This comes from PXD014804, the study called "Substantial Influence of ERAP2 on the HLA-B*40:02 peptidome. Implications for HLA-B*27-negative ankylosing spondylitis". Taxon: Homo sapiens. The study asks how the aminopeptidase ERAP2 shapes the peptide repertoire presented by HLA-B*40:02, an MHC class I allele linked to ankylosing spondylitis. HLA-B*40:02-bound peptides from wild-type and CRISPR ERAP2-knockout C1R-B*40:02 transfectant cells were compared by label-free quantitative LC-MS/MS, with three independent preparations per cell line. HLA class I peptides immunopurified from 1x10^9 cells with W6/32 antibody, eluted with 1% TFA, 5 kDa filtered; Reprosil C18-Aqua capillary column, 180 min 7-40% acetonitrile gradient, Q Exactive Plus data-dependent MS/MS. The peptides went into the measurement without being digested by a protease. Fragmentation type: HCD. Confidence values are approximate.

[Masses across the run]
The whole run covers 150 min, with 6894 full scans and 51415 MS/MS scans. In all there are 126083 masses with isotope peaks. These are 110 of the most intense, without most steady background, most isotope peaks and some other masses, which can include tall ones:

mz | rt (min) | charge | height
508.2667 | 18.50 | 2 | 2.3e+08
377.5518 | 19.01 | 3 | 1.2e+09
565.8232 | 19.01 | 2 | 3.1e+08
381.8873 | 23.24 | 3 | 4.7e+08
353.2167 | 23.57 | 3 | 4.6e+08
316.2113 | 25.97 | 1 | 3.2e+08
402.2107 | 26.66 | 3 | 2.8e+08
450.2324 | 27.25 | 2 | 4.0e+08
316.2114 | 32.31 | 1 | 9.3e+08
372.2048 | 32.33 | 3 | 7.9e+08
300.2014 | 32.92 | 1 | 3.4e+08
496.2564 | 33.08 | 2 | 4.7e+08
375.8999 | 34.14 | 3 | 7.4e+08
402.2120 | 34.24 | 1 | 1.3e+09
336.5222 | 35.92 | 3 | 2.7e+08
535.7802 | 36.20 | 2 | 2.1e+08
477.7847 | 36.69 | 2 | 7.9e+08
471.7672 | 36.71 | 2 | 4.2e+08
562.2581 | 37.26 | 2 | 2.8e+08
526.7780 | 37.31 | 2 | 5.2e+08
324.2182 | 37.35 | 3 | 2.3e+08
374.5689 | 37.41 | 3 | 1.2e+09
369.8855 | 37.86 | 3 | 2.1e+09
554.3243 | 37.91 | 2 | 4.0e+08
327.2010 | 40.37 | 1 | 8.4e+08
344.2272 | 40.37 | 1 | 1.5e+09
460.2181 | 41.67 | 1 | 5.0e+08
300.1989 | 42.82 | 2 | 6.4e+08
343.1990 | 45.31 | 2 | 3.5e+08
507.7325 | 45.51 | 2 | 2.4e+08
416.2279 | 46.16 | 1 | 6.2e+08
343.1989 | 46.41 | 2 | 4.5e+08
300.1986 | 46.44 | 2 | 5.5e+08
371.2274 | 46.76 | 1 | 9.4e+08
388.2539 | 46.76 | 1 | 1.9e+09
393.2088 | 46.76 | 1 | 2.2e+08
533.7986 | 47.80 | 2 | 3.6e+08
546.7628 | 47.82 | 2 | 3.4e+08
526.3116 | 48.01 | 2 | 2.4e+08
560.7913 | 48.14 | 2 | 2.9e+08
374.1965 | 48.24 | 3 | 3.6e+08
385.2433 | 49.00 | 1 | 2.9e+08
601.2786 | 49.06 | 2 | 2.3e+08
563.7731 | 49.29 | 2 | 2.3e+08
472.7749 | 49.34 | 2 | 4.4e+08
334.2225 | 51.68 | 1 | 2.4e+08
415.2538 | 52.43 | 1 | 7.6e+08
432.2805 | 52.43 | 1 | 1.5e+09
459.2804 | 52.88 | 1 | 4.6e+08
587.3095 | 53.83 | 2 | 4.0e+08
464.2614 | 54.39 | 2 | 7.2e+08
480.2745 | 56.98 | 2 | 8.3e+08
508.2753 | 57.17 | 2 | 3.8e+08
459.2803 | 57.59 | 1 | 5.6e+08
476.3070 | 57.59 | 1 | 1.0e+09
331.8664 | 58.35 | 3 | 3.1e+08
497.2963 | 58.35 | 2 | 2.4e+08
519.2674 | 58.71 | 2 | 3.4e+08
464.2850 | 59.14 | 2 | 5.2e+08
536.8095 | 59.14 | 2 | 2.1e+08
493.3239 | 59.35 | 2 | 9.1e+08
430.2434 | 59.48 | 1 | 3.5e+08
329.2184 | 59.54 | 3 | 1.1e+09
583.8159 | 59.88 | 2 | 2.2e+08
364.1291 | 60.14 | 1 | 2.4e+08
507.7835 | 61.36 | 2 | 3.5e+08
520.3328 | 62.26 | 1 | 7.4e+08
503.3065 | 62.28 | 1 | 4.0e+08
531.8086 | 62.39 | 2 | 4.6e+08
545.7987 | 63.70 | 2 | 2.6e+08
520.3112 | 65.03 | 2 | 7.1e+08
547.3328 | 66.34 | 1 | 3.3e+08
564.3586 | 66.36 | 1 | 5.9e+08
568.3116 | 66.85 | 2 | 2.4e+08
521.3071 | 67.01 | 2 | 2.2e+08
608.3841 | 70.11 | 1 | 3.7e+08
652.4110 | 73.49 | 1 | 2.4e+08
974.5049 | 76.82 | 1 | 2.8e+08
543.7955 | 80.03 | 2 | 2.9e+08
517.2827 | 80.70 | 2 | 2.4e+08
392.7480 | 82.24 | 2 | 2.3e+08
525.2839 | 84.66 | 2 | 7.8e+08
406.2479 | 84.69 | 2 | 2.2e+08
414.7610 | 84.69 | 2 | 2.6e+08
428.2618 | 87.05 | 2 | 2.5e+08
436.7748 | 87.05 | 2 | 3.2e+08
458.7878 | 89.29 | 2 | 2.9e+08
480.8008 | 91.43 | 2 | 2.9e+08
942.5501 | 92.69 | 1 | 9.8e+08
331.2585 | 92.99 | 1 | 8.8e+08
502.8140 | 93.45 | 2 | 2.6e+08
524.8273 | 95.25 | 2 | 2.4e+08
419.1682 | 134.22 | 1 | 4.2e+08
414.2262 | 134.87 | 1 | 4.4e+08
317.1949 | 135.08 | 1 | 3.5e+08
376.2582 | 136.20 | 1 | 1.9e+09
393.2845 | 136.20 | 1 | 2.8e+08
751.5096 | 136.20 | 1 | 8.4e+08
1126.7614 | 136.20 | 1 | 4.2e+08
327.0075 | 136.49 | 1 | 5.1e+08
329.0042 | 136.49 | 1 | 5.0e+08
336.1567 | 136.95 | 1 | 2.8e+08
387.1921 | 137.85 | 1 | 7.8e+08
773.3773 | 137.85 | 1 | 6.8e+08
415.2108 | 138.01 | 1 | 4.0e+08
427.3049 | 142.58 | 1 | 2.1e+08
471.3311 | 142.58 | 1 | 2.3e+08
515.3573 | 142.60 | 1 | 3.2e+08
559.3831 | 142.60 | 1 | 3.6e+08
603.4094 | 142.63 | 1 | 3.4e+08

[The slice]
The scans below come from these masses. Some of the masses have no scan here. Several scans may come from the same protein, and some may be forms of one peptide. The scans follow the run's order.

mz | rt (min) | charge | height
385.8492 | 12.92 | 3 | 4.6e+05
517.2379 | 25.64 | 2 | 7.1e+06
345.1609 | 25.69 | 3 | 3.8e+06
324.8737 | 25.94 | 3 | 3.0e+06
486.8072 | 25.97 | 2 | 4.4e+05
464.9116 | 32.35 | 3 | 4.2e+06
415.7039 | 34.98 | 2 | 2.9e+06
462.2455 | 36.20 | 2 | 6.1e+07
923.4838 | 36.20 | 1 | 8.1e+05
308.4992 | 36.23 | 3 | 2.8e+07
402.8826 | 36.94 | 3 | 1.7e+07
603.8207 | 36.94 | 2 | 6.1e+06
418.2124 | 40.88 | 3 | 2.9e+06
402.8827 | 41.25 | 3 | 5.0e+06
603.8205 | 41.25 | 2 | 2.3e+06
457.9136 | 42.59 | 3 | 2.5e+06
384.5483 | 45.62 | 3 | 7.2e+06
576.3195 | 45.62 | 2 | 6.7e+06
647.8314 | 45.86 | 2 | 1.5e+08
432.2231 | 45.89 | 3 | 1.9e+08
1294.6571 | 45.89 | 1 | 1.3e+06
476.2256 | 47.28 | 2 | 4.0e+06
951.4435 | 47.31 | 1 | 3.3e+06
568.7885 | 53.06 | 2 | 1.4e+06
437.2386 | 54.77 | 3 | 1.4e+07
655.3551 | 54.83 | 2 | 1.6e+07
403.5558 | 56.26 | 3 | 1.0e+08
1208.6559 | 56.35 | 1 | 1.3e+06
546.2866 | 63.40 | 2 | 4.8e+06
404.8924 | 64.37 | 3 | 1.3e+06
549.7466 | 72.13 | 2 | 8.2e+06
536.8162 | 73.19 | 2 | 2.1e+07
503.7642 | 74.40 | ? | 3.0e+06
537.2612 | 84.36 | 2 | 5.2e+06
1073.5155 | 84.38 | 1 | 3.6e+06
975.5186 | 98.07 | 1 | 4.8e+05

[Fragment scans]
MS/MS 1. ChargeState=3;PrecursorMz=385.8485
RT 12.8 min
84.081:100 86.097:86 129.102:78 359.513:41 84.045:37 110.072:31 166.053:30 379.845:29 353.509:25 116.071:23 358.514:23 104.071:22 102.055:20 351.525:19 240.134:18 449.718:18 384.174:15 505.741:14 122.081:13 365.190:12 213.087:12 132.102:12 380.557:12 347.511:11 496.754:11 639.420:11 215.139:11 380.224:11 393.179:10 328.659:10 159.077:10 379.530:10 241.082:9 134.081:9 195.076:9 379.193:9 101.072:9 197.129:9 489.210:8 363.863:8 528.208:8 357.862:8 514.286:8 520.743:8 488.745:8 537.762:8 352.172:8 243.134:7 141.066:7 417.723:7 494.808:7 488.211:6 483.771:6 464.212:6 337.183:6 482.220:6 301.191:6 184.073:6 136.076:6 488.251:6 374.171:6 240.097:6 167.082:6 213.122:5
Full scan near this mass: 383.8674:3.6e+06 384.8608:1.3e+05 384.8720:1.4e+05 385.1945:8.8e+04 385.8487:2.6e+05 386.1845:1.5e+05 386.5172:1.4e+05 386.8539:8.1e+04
Fragment matches: no assignments
Call: no peptide assigned

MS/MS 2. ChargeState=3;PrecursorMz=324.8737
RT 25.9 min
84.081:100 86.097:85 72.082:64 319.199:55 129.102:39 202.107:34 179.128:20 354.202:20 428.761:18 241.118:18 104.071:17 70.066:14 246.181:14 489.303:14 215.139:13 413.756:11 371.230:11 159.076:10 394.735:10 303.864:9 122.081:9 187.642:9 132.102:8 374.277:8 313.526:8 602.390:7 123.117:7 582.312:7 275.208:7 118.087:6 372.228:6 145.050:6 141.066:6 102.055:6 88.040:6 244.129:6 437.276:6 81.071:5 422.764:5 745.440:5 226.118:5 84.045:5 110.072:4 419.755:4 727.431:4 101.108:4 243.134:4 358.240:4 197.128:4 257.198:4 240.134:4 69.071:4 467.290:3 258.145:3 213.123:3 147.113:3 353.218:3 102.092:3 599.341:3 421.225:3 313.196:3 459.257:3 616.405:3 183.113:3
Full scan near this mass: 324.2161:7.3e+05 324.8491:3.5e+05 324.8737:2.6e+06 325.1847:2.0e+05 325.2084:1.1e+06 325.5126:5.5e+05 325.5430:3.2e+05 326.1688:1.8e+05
Fragment matches: y1 +V (118.09), y2 +K (246.18), y3 +K (374.28), y3++ (187.64), y4 +D (489.30), y5 +L (602.39), y6++ +I (358.24), y7++ +E (422.76), b2 +KE (258.15), b3 +I (371.23), b5 +LD (599.34), b6 +K (727.43), y3-NH3++ (179.13), y7-H2O++ (413.76), b2-H2O (240.13), b2-NH3 (241.12), b3-H2O (353.22), b3-NH3 (354.20), b4-NH3 (467.29), b5-NH3 (582.31), b7-NH3++ (419.76), a1 (101.11), precursor-NH3+++ (319.20), int. EI-CO (215.14), int. EI (243.13), int. DK (244.13), int. KK (257.20), int. DKK (372.23), immonium V (72.08), immonium E-H2O (84.05), immonium K-NH3 (84.08), immonium L/I (86.10), immonium D (88.04), immonium E (102.06)
Call: KEILDKKV (confidence 0.99)
From: Heat shock protein HSP 90-beta (HSP90AB1, P08238) (or a close relative)

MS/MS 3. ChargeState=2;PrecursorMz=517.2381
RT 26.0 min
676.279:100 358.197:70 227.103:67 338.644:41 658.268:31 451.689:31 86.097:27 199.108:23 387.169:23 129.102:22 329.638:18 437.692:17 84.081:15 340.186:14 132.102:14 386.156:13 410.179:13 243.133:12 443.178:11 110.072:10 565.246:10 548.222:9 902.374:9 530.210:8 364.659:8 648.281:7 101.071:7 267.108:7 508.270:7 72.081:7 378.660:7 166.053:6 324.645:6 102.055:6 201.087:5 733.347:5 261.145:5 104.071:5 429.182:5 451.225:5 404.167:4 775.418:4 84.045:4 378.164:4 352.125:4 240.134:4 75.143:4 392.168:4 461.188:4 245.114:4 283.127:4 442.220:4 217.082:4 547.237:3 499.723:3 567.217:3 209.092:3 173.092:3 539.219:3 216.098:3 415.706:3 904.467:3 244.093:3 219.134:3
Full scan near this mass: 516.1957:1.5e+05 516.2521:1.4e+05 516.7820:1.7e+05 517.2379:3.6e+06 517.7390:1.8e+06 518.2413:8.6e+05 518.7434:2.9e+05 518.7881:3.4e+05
Fragment matches: y1 +L (132.10), y2 +E (261.15), y3 +P (358.20), b2 +HE (267.11), b3 +H (404.17), b4 +G (461.19), b5 +S (548.22), b6 +Q (676.28), b6++ (338.64), b7++ +P (387.17), b8 +E (902.37), b8++ (451.69), y2-H2O (243.13), y3-H2O (340.19), b3-H2O (386.16), b4-H2O (443.18), b5-H2O (530.21), b6-H2O (658.27), b6-H2O++ (329.64), b7-H2O++ (378.16), b7-NH3++ (378.66), a6 (648.28), int. PE-CO (199.11), int. PE-H2O (209.09), int. SQ (216.10), int. PE (227.10), int. HGSQ (410.18), immonium E-H2O (84.05), immonium L/I (86.10), immonium Q (101.07), immonium E (102.06), immonium H (110.07)
Call: HEHGSQPEL (confidence 0.99)
From: Gem-associated protein 5 (GEMIN5, Q8TEQ6)

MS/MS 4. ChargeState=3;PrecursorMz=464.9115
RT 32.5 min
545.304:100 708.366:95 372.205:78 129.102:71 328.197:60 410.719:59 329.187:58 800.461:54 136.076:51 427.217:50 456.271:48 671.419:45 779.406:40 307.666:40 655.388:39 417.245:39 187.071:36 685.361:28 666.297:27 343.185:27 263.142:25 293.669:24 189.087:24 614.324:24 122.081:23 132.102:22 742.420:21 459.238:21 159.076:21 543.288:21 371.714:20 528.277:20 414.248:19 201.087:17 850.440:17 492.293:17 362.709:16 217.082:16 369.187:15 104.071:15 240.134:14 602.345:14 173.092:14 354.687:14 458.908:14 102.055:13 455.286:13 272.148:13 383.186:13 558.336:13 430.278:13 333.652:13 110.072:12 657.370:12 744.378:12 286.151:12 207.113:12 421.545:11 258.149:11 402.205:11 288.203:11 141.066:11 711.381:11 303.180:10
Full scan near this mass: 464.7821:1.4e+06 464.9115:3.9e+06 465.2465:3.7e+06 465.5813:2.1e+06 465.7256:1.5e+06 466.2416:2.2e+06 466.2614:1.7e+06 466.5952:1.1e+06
Fragment matches: y1 +L (132.10), y2 +R (288.20), y3 +E (417.25), y4 +Q (545.30), y5 +Y (708.37), y5++ (354.69), y6 +A (779.41), y7 +A (850.44), b2 +RE (286.15), b3 +K (414.25), b4 +E (543.29), b4++ (272.15), b5 +A (614.32), b5++ (307.67), b6 +A (685.36), b6++ (343.19), y4-NH3 (528.28), b4-H2O++ (263.14), a6 (657.37), precursor-H2O+++ (458.91), precursor-NH3+++ (459.24), immonium E (102.06), immonium Y (136.08)
Call: REKEAAYQERL (confidence 0.99)
From: RNA-binding protein 25 (RBM25, P49756)
Further peaks fit a co-eluting peptide: GESPQARAL/2 at m/z 464.75, with b2 (187.07), y4 (430.28), y5 (558.34), y6 (655.39), y7 (742.42)

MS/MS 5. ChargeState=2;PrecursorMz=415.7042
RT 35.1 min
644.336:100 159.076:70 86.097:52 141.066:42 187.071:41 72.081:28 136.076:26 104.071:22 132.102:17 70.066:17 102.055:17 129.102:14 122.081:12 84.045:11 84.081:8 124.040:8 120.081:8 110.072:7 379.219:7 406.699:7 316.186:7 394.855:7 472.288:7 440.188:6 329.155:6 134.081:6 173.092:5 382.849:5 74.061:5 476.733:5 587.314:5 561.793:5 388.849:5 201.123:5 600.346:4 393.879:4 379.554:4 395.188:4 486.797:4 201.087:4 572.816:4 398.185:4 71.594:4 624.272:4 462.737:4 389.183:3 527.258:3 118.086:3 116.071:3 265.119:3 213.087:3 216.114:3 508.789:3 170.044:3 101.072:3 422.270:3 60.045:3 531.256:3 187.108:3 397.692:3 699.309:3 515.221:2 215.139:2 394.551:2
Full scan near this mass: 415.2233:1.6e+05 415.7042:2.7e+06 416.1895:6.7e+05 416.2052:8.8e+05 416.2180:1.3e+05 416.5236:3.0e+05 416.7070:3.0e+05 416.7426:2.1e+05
Fragment matches: y1 +L (132.10), y3 +PS (316.19), y4 +R (472.29), y5 +D (587.31), y6 +G (644.34), b2 +GE (187.07), b5 +GDR (515.22), b7 +PS (699.31), y2-H2O (201.12), a2 (159.08), precursor-H2O++ (406.70), int. GDR (329.16), immonium S (60.05), immonium P (70.07), immonium E-H2O (84.05), immonium L/I (86.10), immonium E (102.06)
Call: GEGDRPSL (confidence 0.99)
From: Gem-associated protein 5 (GEMIN5, Q8TEQ6)

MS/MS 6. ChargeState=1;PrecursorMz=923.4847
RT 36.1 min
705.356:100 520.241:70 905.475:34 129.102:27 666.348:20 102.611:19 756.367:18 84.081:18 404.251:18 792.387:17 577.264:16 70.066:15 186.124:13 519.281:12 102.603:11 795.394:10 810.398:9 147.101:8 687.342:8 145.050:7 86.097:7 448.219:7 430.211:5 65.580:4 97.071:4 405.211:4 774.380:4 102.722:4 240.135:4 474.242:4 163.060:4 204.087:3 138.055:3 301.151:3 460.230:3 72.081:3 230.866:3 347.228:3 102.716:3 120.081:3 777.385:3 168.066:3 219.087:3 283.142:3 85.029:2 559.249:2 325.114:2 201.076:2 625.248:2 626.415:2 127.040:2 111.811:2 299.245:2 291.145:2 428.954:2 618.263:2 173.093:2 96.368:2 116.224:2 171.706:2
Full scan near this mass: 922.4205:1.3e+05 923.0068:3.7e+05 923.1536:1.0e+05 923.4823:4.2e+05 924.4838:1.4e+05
Fragment matches: y3 +KSL (347.23), y4 +G (404.25), y5 +D (519.28), y6 +F (666.35), y7 +E (795.39), b3 +KEF (405.21), b4 +D (520.24), b5 +G (577.26), b6 +K (705.36), b7 +S (792.39), y7-H2O (777.39), b5-H2O (559.25), b6-H2O (687.34), b7-H2O (774.38), precursor-H2O (905.48), int. GK (186.12), int. DGK (301.15), int. FDGK (448.22), immonium K-NH3 (84.08), immonium L/I (86.10), immonium F (120.08)
Call: KEFDGKSL (confidence 0.99)
From: Heat shock protein HSP 90-beta (HSP90AB1, P08238) (or a close relative)

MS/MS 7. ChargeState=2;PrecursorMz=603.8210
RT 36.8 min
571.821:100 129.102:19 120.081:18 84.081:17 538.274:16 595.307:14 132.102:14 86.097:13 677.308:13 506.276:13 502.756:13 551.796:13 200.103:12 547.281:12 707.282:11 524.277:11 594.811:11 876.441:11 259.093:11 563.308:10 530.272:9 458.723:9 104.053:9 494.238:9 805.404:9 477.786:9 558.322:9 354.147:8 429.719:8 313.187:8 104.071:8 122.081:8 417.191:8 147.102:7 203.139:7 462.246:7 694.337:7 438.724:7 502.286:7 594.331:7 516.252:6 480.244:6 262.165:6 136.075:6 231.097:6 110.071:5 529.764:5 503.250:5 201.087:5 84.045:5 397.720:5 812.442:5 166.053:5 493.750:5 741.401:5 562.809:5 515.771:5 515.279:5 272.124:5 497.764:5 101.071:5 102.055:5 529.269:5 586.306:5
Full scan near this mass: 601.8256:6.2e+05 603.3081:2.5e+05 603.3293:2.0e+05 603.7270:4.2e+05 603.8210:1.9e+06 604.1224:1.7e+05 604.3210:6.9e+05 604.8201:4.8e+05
Fragment matches: y1 +L (132.10), y2 +A (203.14), b3 +MER (417.19), b4 +I (530.27), b5 +M(+15.99) (677.31), b6 +K (805.40), b7 +A (876.44), b7++ (438.72), b8++ +Q (502.76), b9++ +A (538.27), y3-H2O (313.19), b7-CH4SO (812.44), b7-H2O++ (429.72), b8-H2O++ (493.75), b8-NH3++ (494.24), b9-H2O++ (529.27), b9-NH3++ (529.76), precursor-CH4SO++ (571.82), precursor-H2O++ (594.81), precursor-NH3++ (595.31), immonium E-H2O (84.05), immonium K-NH3 (84.08), immonium L/I (86.10), immonium Q (101.07), immonium E (102.06), immonium M (104.05)
Call: MERIM(+15.99)KAQAL (confidence 0.95)
From: Heat shock protein HSP 90-beta (HSP90AB1, P08238) (or a close relative)

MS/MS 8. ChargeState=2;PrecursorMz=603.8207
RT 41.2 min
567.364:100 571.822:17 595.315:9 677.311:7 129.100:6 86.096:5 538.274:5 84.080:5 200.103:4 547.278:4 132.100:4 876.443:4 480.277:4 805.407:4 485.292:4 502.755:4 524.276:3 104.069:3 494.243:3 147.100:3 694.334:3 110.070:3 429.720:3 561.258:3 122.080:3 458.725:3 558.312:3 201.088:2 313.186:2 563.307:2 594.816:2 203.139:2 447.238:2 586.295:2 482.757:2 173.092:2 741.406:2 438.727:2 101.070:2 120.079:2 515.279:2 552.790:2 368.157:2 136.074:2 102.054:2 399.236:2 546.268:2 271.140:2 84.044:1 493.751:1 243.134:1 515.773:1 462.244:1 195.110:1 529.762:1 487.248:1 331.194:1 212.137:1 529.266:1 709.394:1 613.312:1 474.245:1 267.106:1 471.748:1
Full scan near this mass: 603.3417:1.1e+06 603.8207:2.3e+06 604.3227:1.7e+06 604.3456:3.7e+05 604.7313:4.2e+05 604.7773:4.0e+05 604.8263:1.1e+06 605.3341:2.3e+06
The same precursor as scan 7, but 4 min later. A modification may sit on another residue here, which would move the fragments between the two sites. Shared peaks include scan 7's b5, b6, b7, b7++, b8++, b9++, y1 and y2.
Fragment matches: y1 +L (132.10), y2 +A (203.14), y3 +Q (331.19), b4 (546.27), b5 +M (677.31), b6 +K (805.41), b7 +A (876.44), b7++ (438.73), b8++ +Q (502.76), b9++ +A (538.27), y3-H2O (313.19), b5-CH4SO (613.31), b6-CH4SO (741.41), b7-H2O++ (429.72), b8-H2O++ (493.75), b8-NH3++ (494.24), b9-H2O++ (529.27), b9-NH3++ (529.76), precursor-CH4SO++ (571.82), precursor-H2O++ (594.82), int. AQA (271.14), int. ERI (399.24), immonium E-H2O (84.04), immonium K-NH3 (84.08), immonium L/I (86.10), immonium Q (101.07), immonium E (102.05)
Call: M(+15.99)ERIMKAQAL (confidence 0.90); alternatively MERIM(+15.99)KAQAL (confidence 0.10)
These differ only in where the modification sits.
From: Heat shock protein HSP 90-beta (HSP90AB1, P08238) (or a close relative)

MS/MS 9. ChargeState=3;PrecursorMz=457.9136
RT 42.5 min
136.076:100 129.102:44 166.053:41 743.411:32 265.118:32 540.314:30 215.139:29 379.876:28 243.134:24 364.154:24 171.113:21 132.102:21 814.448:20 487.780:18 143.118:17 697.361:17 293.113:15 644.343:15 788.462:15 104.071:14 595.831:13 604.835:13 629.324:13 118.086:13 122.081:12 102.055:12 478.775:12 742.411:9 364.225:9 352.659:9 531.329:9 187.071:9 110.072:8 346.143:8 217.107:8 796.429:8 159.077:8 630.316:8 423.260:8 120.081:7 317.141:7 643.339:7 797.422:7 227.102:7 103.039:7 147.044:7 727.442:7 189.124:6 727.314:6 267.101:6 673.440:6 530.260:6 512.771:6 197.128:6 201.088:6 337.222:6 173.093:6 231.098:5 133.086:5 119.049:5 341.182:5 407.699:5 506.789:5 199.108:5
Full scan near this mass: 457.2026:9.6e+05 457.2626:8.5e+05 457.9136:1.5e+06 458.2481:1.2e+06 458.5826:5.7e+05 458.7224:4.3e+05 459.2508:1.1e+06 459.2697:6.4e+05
Fragment matches: y1 +L (132.10), y6 (673.44), y6++ (337.22), y7 +D (788.46), y9++ +YK (540.31), y10++ +E (604.84), b2 +YE (293.11), y10-H2O++ (595.83), a2 (265.12), immonium E (102.06), immonium Y (136.08)
Call: YEYKDGSRKLL (confidence 0.99)
From: Proteasome inhibitor PI31 subunit (PSMF1, Q92530)

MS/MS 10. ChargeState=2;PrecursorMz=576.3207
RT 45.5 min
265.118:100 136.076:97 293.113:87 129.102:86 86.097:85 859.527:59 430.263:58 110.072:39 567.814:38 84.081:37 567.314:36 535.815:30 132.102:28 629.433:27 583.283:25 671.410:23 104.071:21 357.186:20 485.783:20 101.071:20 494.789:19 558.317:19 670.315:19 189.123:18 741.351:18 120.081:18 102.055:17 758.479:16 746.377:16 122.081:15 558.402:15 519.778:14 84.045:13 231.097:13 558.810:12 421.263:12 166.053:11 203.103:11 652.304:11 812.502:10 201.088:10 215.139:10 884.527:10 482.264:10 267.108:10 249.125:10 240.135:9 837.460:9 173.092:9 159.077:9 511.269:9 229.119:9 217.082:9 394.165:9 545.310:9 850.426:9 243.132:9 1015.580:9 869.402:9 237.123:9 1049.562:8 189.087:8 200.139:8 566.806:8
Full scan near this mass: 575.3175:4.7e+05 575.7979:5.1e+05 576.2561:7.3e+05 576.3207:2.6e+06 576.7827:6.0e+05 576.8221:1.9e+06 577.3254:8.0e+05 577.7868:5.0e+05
Fragment matches: y1 +L (132.10), y2 +G (189.12), y5 +KKI (558.40), y6 +A (629.43), y7 +E (758.48), y8 +T (859.53), y8++ (430.26), y9++ +E (494.79), b2 +YE (293.11), b3 +T (394.17), b7 (850.43), b8++ +I (482.26), y8-H2O++ (421.26), y9-H2O++ (485.78), a2 (265.12), precursor-H2O++ (567.31), precursor-NH3++ (567.81), int. EA-CO (173.09), int. AK (200.14), int. EA (201.09), int. ET-CO (203.10), int. ET (231.10), immonium E-H2O (84.05), immonium K-NH3 (84.08), immonium L/I (86.10), immonium E (102.06), immonium Y (136.08)
Call: YETEAKKIGL (confidence 0.99)
From: RNA-binding protein 25 (RBM25, P49756)

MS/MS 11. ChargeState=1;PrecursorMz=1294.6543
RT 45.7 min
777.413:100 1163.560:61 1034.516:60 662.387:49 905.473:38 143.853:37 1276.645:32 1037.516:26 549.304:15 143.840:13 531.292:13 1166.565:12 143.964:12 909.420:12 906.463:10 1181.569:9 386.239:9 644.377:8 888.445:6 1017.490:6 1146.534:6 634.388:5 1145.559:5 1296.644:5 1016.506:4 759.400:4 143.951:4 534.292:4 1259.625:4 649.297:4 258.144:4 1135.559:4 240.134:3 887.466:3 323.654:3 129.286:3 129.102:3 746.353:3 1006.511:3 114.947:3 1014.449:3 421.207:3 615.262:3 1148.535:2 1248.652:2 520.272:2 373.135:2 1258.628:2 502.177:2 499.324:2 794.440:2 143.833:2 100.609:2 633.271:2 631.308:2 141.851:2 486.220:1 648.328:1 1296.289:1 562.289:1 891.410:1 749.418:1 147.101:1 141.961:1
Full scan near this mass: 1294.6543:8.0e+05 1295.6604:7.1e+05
Fragment matches: y5 (633.27), y6 +I (746.35), y7 +Y (909.42), y8 +K (1037.52), y9 +E (1166.57), b2 +KE (258.14), b3 +K (386.24), b4 +Y (549.30), b5 +I (662.39), b6 +D (777.41), b7 +Q (905.47), b8 +E (1034.52), b9 +E (1163.56), y5-H2O (615.26), y7-H2O (891.41), b5-H2O (644.38), b6-H2O (759.40), b7-H2O (887.47), b7-NH3 (888.45), b8-H2O (1016.51), b8-NH3 (1017.49), b9-NH3 (1146.53), a5 (634.39), a6 (749.42), a9 (1135.56), precursor-H2O (1276.65), int. DQE (373.14), int. EKY (421.21), int. IDQE (486.22), int. DQEE (502.18), int. EKYI (534.29)
Call: KEKYIDQEEL (confidence 0.99)
From: Heat shock protein HSP 90-beta (HSP90AB1, P08238) (or a close relative)

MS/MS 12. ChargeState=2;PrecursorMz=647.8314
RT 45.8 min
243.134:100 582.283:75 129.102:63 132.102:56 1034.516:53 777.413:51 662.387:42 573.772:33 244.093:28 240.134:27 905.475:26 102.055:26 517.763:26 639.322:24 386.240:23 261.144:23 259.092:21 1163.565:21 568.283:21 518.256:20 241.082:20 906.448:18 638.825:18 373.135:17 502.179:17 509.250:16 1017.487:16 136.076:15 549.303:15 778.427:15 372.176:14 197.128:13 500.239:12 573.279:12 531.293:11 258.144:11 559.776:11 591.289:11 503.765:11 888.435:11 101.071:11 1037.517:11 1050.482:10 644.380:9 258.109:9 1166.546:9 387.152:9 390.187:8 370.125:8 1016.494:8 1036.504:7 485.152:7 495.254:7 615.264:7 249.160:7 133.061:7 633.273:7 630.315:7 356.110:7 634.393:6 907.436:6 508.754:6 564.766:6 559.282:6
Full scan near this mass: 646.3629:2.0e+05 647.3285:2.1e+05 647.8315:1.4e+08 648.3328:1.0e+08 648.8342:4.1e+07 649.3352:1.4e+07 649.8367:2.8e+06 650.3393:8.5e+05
Same neutral mass as scan 11, in a different charge state and at about the same time. The peaks in common include that scan's b4, b5, b6, b7, b8, b9, y5 and y8.
Fragment matches: y1 +L (132.10), y2 +E (261.14), y3 +E (390.19), y5 +DQ (633.27), y8 +KYI (1037.52), b2 +KE (258.14), b3 +K (386.24), b4 +Y (549.30), b5 +I (662.39), b6 +D (777.41), b7 +Q (905.48), b8 +E (1034.52), b8++ (517.76), b9 +E (1163.57), b9++ (582.28), y2-H2O (243.13), y3-H2O (372.18), y4-H2O (500.24), y5-H2O (615.26), b2-H2O (240.13), b4-H2O (531.29), b5-H2O (644.38), b8-NH3 (1017.49), b8-H2O++ (508.75), b8-NH3++ (509.25), b9-H2O++ (573.28), b9-NH3++ (573.77), a5 (634.39), precursor-H2O++ (638.83), precursor-NH3++ (639.32), int. EE-H2O (241.08), int. DQ (244.09), int. QE (258.11), int. EE (259.09), int. DQE (373.14), int. QEE (387.15), int. DQEE (502.18), immonium Q (101.07), immonium E (102.06), immonium Y (136.08)
Call: KEKYIDQEEL (confidence 0.99)
From: Heat shock protein HSP 90-beta (HSP90AB1, P08238) (or a close relative)

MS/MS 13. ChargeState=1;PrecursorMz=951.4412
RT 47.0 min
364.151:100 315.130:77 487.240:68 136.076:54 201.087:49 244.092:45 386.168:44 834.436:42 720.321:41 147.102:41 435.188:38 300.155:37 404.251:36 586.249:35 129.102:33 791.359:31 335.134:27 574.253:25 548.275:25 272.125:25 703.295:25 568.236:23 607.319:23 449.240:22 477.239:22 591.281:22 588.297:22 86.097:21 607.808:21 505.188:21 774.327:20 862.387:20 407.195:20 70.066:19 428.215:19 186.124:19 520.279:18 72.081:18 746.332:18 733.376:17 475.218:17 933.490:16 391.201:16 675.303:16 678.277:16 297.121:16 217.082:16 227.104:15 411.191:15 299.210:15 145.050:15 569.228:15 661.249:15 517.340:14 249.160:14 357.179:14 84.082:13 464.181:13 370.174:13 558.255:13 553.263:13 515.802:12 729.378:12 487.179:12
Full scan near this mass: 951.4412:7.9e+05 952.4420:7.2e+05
Fragment matches: y5 (475.22), y6 +I (588.30), b2 +AE (201.09), b3 +Y (364.15), b4 +I (477.24), b5 +N (591.28), b6 +E (720.32), b7 +A (791.36), b8 +A (862.39), b5-NH3 (574.25), b6-NH3 (703.30), b7-NH3 (774.33), a4 (449.24), int. NEA-H2O (297.12), int. NEA (315.13), int. INE (357.18), int. NEAA (386.17), int. YIN (391.20), int. INEA (428.22), immonium L/I (86.10), immonium Y (136.08)
Call: AEYINEAAA (confidence 0.99)
From: Transmembrane protein 18 (TMEM18, Q96B42)
Further peaks fit a co-eluting peptide: AEAYLGKTV/1 at m/z 951.52, with b3 (272.13), y4 (404.25), b4 (435.19), b5 (548.28), b8 (834.44)

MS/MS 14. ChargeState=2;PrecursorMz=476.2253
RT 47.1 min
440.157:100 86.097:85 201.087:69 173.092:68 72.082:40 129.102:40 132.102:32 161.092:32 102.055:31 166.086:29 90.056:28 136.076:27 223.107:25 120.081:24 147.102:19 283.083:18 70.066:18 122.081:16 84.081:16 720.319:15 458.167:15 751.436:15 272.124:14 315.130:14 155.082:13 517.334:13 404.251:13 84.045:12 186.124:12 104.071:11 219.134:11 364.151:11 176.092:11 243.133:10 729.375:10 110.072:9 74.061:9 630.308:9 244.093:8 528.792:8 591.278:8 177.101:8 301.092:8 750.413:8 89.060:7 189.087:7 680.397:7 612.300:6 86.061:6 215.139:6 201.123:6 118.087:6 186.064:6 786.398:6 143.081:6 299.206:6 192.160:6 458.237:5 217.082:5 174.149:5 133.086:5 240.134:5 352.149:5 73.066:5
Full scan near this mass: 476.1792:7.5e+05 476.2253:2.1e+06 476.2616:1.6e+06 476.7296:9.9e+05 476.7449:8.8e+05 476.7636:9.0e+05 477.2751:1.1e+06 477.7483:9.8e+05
The same neutral mass as scan 13, at another charge and at about the same time. Shared peaks include that scan's b2, b3, b5 and b6.
Fragment matches: y1 +A (90.06), y2 +A (161.09), b2 +AE (201.09), b3 +Y (364.15), b5 +IN (591.28), b6 +E (720.32), y2-H2O (143.08), a2 (173.09), int. NEA (315.13), immonium E-H2O (84.05), immonium L/I (86.10), immonium E (102.06), immonium Y (136.08)
Call: AEYINEAAA (confidence 0.98)
From: Transmembrane protein 18 (TMEM18, Q96B42)
Further peaks fit a co-eluting peptide: AEAYLGKTV/2 at m/z 476.26, with y1 (118.09), y2 (219.13), b3 (272.12), y4 (404.25), y5 (517.33), y6 (680.40), y7 (751.44)

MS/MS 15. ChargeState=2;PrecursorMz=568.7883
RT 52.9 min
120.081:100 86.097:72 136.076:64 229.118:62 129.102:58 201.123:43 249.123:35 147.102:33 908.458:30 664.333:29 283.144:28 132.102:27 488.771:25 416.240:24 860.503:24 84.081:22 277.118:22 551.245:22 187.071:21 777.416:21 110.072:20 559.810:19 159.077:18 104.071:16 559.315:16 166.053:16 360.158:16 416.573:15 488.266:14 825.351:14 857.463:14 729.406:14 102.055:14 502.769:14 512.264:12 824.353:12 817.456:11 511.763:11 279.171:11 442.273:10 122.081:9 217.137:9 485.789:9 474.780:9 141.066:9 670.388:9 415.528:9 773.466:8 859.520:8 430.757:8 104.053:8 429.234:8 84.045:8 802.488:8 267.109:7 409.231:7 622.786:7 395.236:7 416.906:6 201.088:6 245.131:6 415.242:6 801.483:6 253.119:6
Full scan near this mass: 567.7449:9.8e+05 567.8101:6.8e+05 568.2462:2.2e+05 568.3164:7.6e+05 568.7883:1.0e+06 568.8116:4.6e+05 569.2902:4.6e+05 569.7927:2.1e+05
Fragment matches: y1 +M(+15.99) (166.05), y4 +KEQ (551.25), y5 +I (664.33), y6 +L (777.42), y7 +M (908.46), b2 +VE (229.12), b3 +M (360.16), a2 (201.12), immonium E-H2O (84.05), immonium K-NH3 (84.08), immonium L/I (86.10), immonium E (102.06), immonium M (104.05)
Call: VEMLIKEQM(+15.99) (confidence 0.99)
From: Unconventional myosin-IXb (MYO9B, Q13459)

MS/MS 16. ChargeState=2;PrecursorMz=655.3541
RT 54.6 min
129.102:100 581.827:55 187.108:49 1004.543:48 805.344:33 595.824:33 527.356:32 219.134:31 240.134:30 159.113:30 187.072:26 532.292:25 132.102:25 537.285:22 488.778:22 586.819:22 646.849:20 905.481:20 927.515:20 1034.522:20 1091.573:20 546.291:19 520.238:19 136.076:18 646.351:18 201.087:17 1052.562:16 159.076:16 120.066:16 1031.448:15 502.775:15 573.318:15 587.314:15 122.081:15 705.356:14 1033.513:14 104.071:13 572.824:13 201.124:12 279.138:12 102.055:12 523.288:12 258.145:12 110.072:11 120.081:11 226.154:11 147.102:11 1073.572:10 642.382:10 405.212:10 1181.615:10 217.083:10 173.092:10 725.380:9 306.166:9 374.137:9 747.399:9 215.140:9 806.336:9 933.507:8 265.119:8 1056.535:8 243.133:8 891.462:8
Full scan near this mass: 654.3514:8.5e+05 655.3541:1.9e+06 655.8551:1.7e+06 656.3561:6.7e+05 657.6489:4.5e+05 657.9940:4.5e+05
Relative to scan 6, this peptide measures about 386.22 Da heavier. Recurring here: that scan's b3, b4 and b6. Moved by the same mass: scan 6's y6 to 1052.56 (y10 here), y7 to 1181.62 (y11 here).
Fragment matches: y1 +T (120.07), y2 +V (219.13), y3 +S (306.17), y10 (1052.56), y11 +E (1181.62), b2 +KE (258.15), b3 +F (405.21), b4 +D (520.24), b6 +GK (705.36), b8 +SL (905.48), b9 +V (1004.54), b9++ (502.78), b10 +S (1091.57), b10++ (546.29), b11++ +V (595.82), y1-H2O (102.06), y2-H2O (201.12), b2-H2O (240.13), b10-H2O (1073.57), b10-H2O++ (537.29), b11-H2O++ (586.82), b11-NH3++ (587.31), precursor-H2O++ (646.35), immonium F (120.08), precursor-H2O++ isotope (646.85)
Call: KEFDGKSLVSVT (confidence 0.99)
From: Heat shock protein HSP 90-beta (HSP90AB1, P08238) (or a close relative)

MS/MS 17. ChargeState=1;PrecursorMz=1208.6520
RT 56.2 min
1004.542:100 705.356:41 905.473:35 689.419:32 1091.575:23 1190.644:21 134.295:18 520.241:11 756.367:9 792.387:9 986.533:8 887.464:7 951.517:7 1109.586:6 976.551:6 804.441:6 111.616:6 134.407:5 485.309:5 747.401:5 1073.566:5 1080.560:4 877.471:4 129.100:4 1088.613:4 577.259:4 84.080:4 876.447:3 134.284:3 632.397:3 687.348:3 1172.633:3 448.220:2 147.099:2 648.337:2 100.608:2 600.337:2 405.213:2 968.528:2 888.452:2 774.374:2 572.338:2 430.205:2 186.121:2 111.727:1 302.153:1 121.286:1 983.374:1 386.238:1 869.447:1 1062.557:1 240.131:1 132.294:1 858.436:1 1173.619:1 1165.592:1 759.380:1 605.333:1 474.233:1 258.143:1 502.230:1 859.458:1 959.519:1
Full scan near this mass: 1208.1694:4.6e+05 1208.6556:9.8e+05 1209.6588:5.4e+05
Against scan 16, the neutral mass is about 101.05 Da lighter. The peaks in common include that scan's b2, b3, b4, b6, b8, b9 and b10. Moved by the same mass: scan 16's y10 to 951.52 (y9 here), y11 to 1080.56 (y10 here).
Fragment matches: y6 (632.40), y7 +G (689.42), y8 +D (804.44), y9 +F (951.52), y10 +E (1080.56), b2 +KE (258.14), b3 +F (405.21), b4 +D (520.24), b5 +G (577.26), b6 +K (705.36), b7 +S (792.39), b8 +L (905.47), b9 +V (1004.54), b10 +S (1091.58), y10-H2O (1062.56), b6-H2O (687.35), b7-H2O (774.37), b8-H2O (887.46), b8-NH3 (888.45), b9-H2O (986.53), b10-H2O (1073.57), a9 (976.55), precursor-H2O (1190.64), int. GKSL (386.24), int. FDGK (448.22), immonium K-NH3 (84.08)
Call: KEFDGKSLVSV (confidence 0.99)
From: Heat shock protein HSP 90-beta (HSP90AB1, P08238) (or a close relative)

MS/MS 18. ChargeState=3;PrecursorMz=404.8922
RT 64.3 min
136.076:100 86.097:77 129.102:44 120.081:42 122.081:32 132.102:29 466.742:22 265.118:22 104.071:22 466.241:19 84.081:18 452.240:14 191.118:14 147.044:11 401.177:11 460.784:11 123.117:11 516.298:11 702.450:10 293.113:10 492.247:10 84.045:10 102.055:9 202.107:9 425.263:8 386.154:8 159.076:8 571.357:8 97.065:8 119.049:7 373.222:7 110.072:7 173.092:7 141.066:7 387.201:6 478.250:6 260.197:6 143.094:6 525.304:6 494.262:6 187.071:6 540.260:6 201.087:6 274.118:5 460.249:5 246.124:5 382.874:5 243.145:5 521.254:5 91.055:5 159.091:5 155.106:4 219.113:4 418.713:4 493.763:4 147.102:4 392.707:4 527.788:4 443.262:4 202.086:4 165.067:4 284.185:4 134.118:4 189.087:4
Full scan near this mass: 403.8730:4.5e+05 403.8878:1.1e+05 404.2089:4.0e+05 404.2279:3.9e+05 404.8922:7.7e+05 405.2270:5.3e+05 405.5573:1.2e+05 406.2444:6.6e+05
Fragment matches: y1 +L (132.10), y2 +K (260.20), y6 (702.45), y7++ +F (425.26), y8++ +A (460.78), y9++ +E (525.30), b2 +YE (293.11), y9-H2O++ (516.30), a2 (265.12), int. EA-CO (173.09), int. AF-CO (191.12), int. EA (201.09), int. AF (219.11), int. KN (243.15), int. SKNL (443.26), immonium E-H2O (84.05), immonium K-NH3 (84.08), immonium L/I (86.10), immonium E (102.06), immonium F (120.08), immonium Y (136.08)
Call: YEAFSKNLKL (confidence 0.99)
From: Heat shock protein HSP 90-beta (HSP90AB1, P08238)

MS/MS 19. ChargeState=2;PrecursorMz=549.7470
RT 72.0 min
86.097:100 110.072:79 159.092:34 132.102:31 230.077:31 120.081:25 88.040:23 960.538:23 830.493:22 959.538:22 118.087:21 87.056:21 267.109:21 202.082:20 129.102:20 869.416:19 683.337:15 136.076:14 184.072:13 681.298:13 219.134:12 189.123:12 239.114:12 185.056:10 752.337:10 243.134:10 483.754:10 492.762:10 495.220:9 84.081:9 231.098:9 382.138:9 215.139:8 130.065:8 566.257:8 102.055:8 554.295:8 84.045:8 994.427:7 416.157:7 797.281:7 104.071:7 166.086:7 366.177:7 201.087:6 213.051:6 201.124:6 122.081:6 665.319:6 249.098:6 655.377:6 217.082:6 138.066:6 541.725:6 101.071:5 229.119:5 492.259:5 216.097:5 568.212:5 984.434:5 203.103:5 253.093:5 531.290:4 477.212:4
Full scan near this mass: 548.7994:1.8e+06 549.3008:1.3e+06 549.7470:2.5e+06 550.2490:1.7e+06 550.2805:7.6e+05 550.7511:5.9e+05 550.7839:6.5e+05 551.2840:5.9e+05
Fragment matches: y1 +V (118.09), y2 +A (189.12), y5 +DHL (554.30), y6 +E (683.34), y7 +W (869.42), y8 +D (984.43), b2 +ND (230.08), b3 +W (416.16), b6 +EDH (797.28), b2-NH3 (213.05), a1 (87.06), a2 (202.08), int. DH (253.09), int. DHL (366.18), int. EDH (382.14), int. EDHL (495.22), int. WEDH (568.21), immonium E-H2O (84.05), immonium L/I (86.10), immonium D (88.04), immonium E (102.06), immonium H (110.07), immonium W (159.09)
Call: NDWEDHLAV (confidence 0.99)
From: Heat shock protein HSP 90-beta (HSP90AB1, P08238) (or a close relative)

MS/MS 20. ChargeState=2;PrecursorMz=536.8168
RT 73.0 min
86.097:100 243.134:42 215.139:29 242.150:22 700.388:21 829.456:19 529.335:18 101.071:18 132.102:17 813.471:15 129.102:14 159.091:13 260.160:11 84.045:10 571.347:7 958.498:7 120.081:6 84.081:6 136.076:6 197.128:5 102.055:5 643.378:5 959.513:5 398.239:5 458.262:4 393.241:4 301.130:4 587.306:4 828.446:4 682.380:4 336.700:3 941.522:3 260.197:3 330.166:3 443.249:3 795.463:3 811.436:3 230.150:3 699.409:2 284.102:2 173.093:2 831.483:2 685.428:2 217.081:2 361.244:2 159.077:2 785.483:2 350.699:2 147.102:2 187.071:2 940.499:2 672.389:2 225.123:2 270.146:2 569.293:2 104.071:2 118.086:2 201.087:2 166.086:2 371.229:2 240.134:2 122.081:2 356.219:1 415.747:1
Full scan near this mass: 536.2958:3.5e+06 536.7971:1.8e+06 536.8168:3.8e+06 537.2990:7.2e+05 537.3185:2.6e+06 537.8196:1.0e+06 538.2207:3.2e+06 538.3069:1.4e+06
Fragment matches: no assignments
Call: no reliable match
Part of the spectrum fits: IEWNPATKL/2 at m/z 536.30, with y1 (132.10), b2 (243.13), y2 (260.20), y3 (361.24), y5 (529.34), y6 (643.38), y7 (829.46), y8 (958.50)

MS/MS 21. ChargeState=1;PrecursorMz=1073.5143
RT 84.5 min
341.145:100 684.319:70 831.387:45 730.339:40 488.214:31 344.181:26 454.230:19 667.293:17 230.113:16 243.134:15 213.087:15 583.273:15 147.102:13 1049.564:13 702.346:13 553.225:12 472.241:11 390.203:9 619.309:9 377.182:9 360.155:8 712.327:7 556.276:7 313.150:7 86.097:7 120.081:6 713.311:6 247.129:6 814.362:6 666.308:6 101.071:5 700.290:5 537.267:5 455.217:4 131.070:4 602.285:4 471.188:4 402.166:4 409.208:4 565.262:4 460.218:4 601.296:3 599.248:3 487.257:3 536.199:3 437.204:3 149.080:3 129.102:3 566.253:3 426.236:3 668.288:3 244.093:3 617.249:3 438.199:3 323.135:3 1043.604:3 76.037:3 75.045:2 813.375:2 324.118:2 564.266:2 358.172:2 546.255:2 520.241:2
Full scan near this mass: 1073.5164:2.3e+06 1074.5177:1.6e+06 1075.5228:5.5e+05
Fragment matches: y2 +DI (247.13), y3 +P (344.18), y4 +Q (472.24), y6 +PD (684.32), y7 +F (831.39), b2 +LE (243.13), b3 +F (390.20), b4 +P (487.26), b5 +D (602.29), b6 +Q (730.34), y4-H2O (454.23), y4-NH3 (455.22), y6-H2O (666.31), y6-NH3 (667.29), y7-H2O (813.38), y7-NH3 (814.36), b6-H2O (712.33), b6-NH3 (713.31), a6 (702.35), int. PD (213.09), int. DQ (244.09), int. PDQ (341.15), int. FPD (360.16), int. PDQP (438.20), int. FPDQ (488.21), int. PDQPD (553.23), immonium L/I (86.10), immonium Q (101.07), immonium F (120.08)
Call: LEFPDQPDI (confidence 0.99)
From: Calcium/calmodulin-dependent protein kinase kinase 2 (CAMKK2, Q96RR4)

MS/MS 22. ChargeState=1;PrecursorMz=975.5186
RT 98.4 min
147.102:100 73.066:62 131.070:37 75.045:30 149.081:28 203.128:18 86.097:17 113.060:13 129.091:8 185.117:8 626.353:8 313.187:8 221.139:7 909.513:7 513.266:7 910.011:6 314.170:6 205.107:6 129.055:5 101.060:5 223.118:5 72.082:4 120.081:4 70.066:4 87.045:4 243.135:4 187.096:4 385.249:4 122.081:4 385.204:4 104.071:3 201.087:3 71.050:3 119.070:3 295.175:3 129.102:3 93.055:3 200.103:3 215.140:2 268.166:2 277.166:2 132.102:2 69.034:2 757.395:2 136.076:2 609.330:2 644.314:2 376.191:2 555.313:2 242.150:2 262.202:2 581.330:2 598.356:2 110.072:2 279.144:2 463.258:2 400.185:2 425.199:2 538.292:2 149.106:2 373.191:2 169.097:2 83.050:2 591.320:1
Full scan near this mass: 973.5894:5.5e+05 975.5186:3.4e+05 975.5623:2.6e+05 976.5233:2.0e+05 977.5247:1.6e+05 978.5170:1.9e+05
Fragment matches: y1 +L (132.10), y4 +LMS (463.26), y5 +Q (591.32), b2 +AE (201.09), b3 +I (314.17), b4 +A (385.20), b5 +Q (513.27), b6 +L (626.35), b7 +M (757.40), b6-NH3 (609.33), a6 (598.36), immonium L/I (86.10)
Call: AEIAQLMSL (confidence 0.90)
From: Heat shock protein HSP 90-beta (HSP90AB1, P08238) (or a close relative)

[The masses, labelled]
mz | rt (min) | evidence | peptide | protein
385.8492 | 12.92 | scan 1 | not assigned | -
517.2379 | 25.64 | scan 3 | HEHGSQPEL | GEMIN5
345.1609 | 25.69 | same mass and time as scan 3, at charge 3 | HEHGSQPEL | GEMIN5
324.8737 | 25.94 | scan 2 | KEILDKKV | HSP90AB1 (or a close relative)
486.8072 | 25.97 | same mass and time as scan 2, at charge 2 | KEILDKKV | HSP90AB1 (or a close relative)
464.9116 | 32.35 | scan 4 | REKEAAYQERL | RBM25
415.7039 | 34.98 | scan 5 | GEGDRPSL | GEMIN5
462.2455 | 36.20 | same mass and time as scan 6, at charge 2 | KEFDGKSL | HSP90AB1 (or a close relative)
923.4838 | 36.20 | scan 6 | KEFDGKSL | HSP90AB1 (or a close relative)
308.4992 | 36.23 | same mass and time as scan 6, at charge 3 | KEFDGKSL | HSP90AB1 (or a close relative)
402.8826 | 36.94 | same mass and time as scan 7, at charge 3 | MERIM(+15.99)KAQAL | HSP90AB1 (or a close relative)
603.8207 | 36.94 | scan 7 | MERIM(+15.99)KAQAL | HSP90AB1 (or a close relative)
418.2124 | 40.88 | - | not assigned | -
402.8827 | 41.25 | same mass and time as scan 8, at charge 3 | M(+15.99)ERIMKAQAL (site uncertain) | HSP90AB1 (or a close relative)
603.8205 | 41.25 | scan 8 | M(+15.99)ERIMKAQAL (site uncertain) | HSP90AB1 (or a close relative)
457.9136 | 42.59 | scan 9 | YEYKDGSRKLL | PSMF1
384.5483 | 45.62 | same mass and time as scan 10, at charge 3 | YETEAKKIGL | RBM25
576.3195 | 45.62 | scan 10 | YETEAKKIGL | RBM25
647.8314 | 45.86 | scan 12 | KEKYIDQEEL | HSP90AB1 (or a close relative)
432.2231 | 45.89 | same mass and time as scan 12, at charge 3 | KEKYIDQEEL | HSP90AB1 (or a close relative)
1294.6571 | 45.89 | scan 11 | KEKYIDQEEL | HSP90AB1 (or a close relative)
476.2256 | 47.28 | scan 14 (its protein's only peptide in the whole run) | AEYINEAAA | TMEM18 (rests on one peptide)
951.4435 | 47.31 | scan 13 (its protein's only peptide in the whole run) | AEYINEAAA | TMEM18 (rests on one peptide)
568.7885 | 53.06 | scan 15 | VEMLIKEQM(+15.99) | MYO9B
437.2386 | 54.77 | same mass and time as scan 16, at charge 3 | KEFDGKSLVSVT | HSP90AB1 (or a close relative)
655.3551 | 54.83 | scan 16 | KEFDGKSLVSVT | HSP90AB1 (or a close relative)
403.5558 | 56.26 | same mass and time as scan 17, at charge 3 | KEFDGKSLVSV | HSP90AB1 (or a close relative)
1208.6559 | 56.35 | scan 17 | KEFDGKSLVSV | HSP90AB1 (or a close relative)
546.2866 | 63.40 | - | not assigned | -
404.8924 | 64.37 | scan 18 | YEAFSKNLKL | HSP90AB1
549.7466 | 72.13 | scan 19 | NDWEDHLAV | HSP90AB1 (or a close relative)
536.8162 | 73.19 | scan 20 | not assigned | -
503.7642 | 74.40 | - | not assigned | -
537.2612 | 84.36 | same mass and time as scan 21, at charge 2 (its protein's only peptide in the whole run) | LEFPDQPDI | CAMKK2 (rests on one peptide)
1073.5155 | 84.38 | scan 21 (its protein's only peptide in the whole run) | LEFPDQPDI | CAMKK2 (rests on one peptide)
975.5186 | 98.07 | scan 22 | AEIAQLMSL | HSP90AB1 (or a close relative)

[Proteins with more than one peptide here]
- Scans 2, 6, 7, 8, 11, 12, 16, 17, 18, 19 and 22: 9 peptides of Heat shock protein HSP 90-beta (HSP90AB1, P08238). These scans cover residues 19-27, 273-282, 310-318, 430-439, 526-537, 568-575 and 602-611 of its 724 residues. 8 of the peptides could also come from a close relative.
- Scans 3 and 5: 2 peptides of Gem-associated protein 5 (GEMIN5, Q8TEQ6). These scans cover residues 489-496 and 588-596 of its 1508 residues.
- Scans 4 and 10: 2 peptides of RNA-binding protein 25 (RBM25, P49756). These scans cover residues 451-461 and 832-841 of its 843 residues.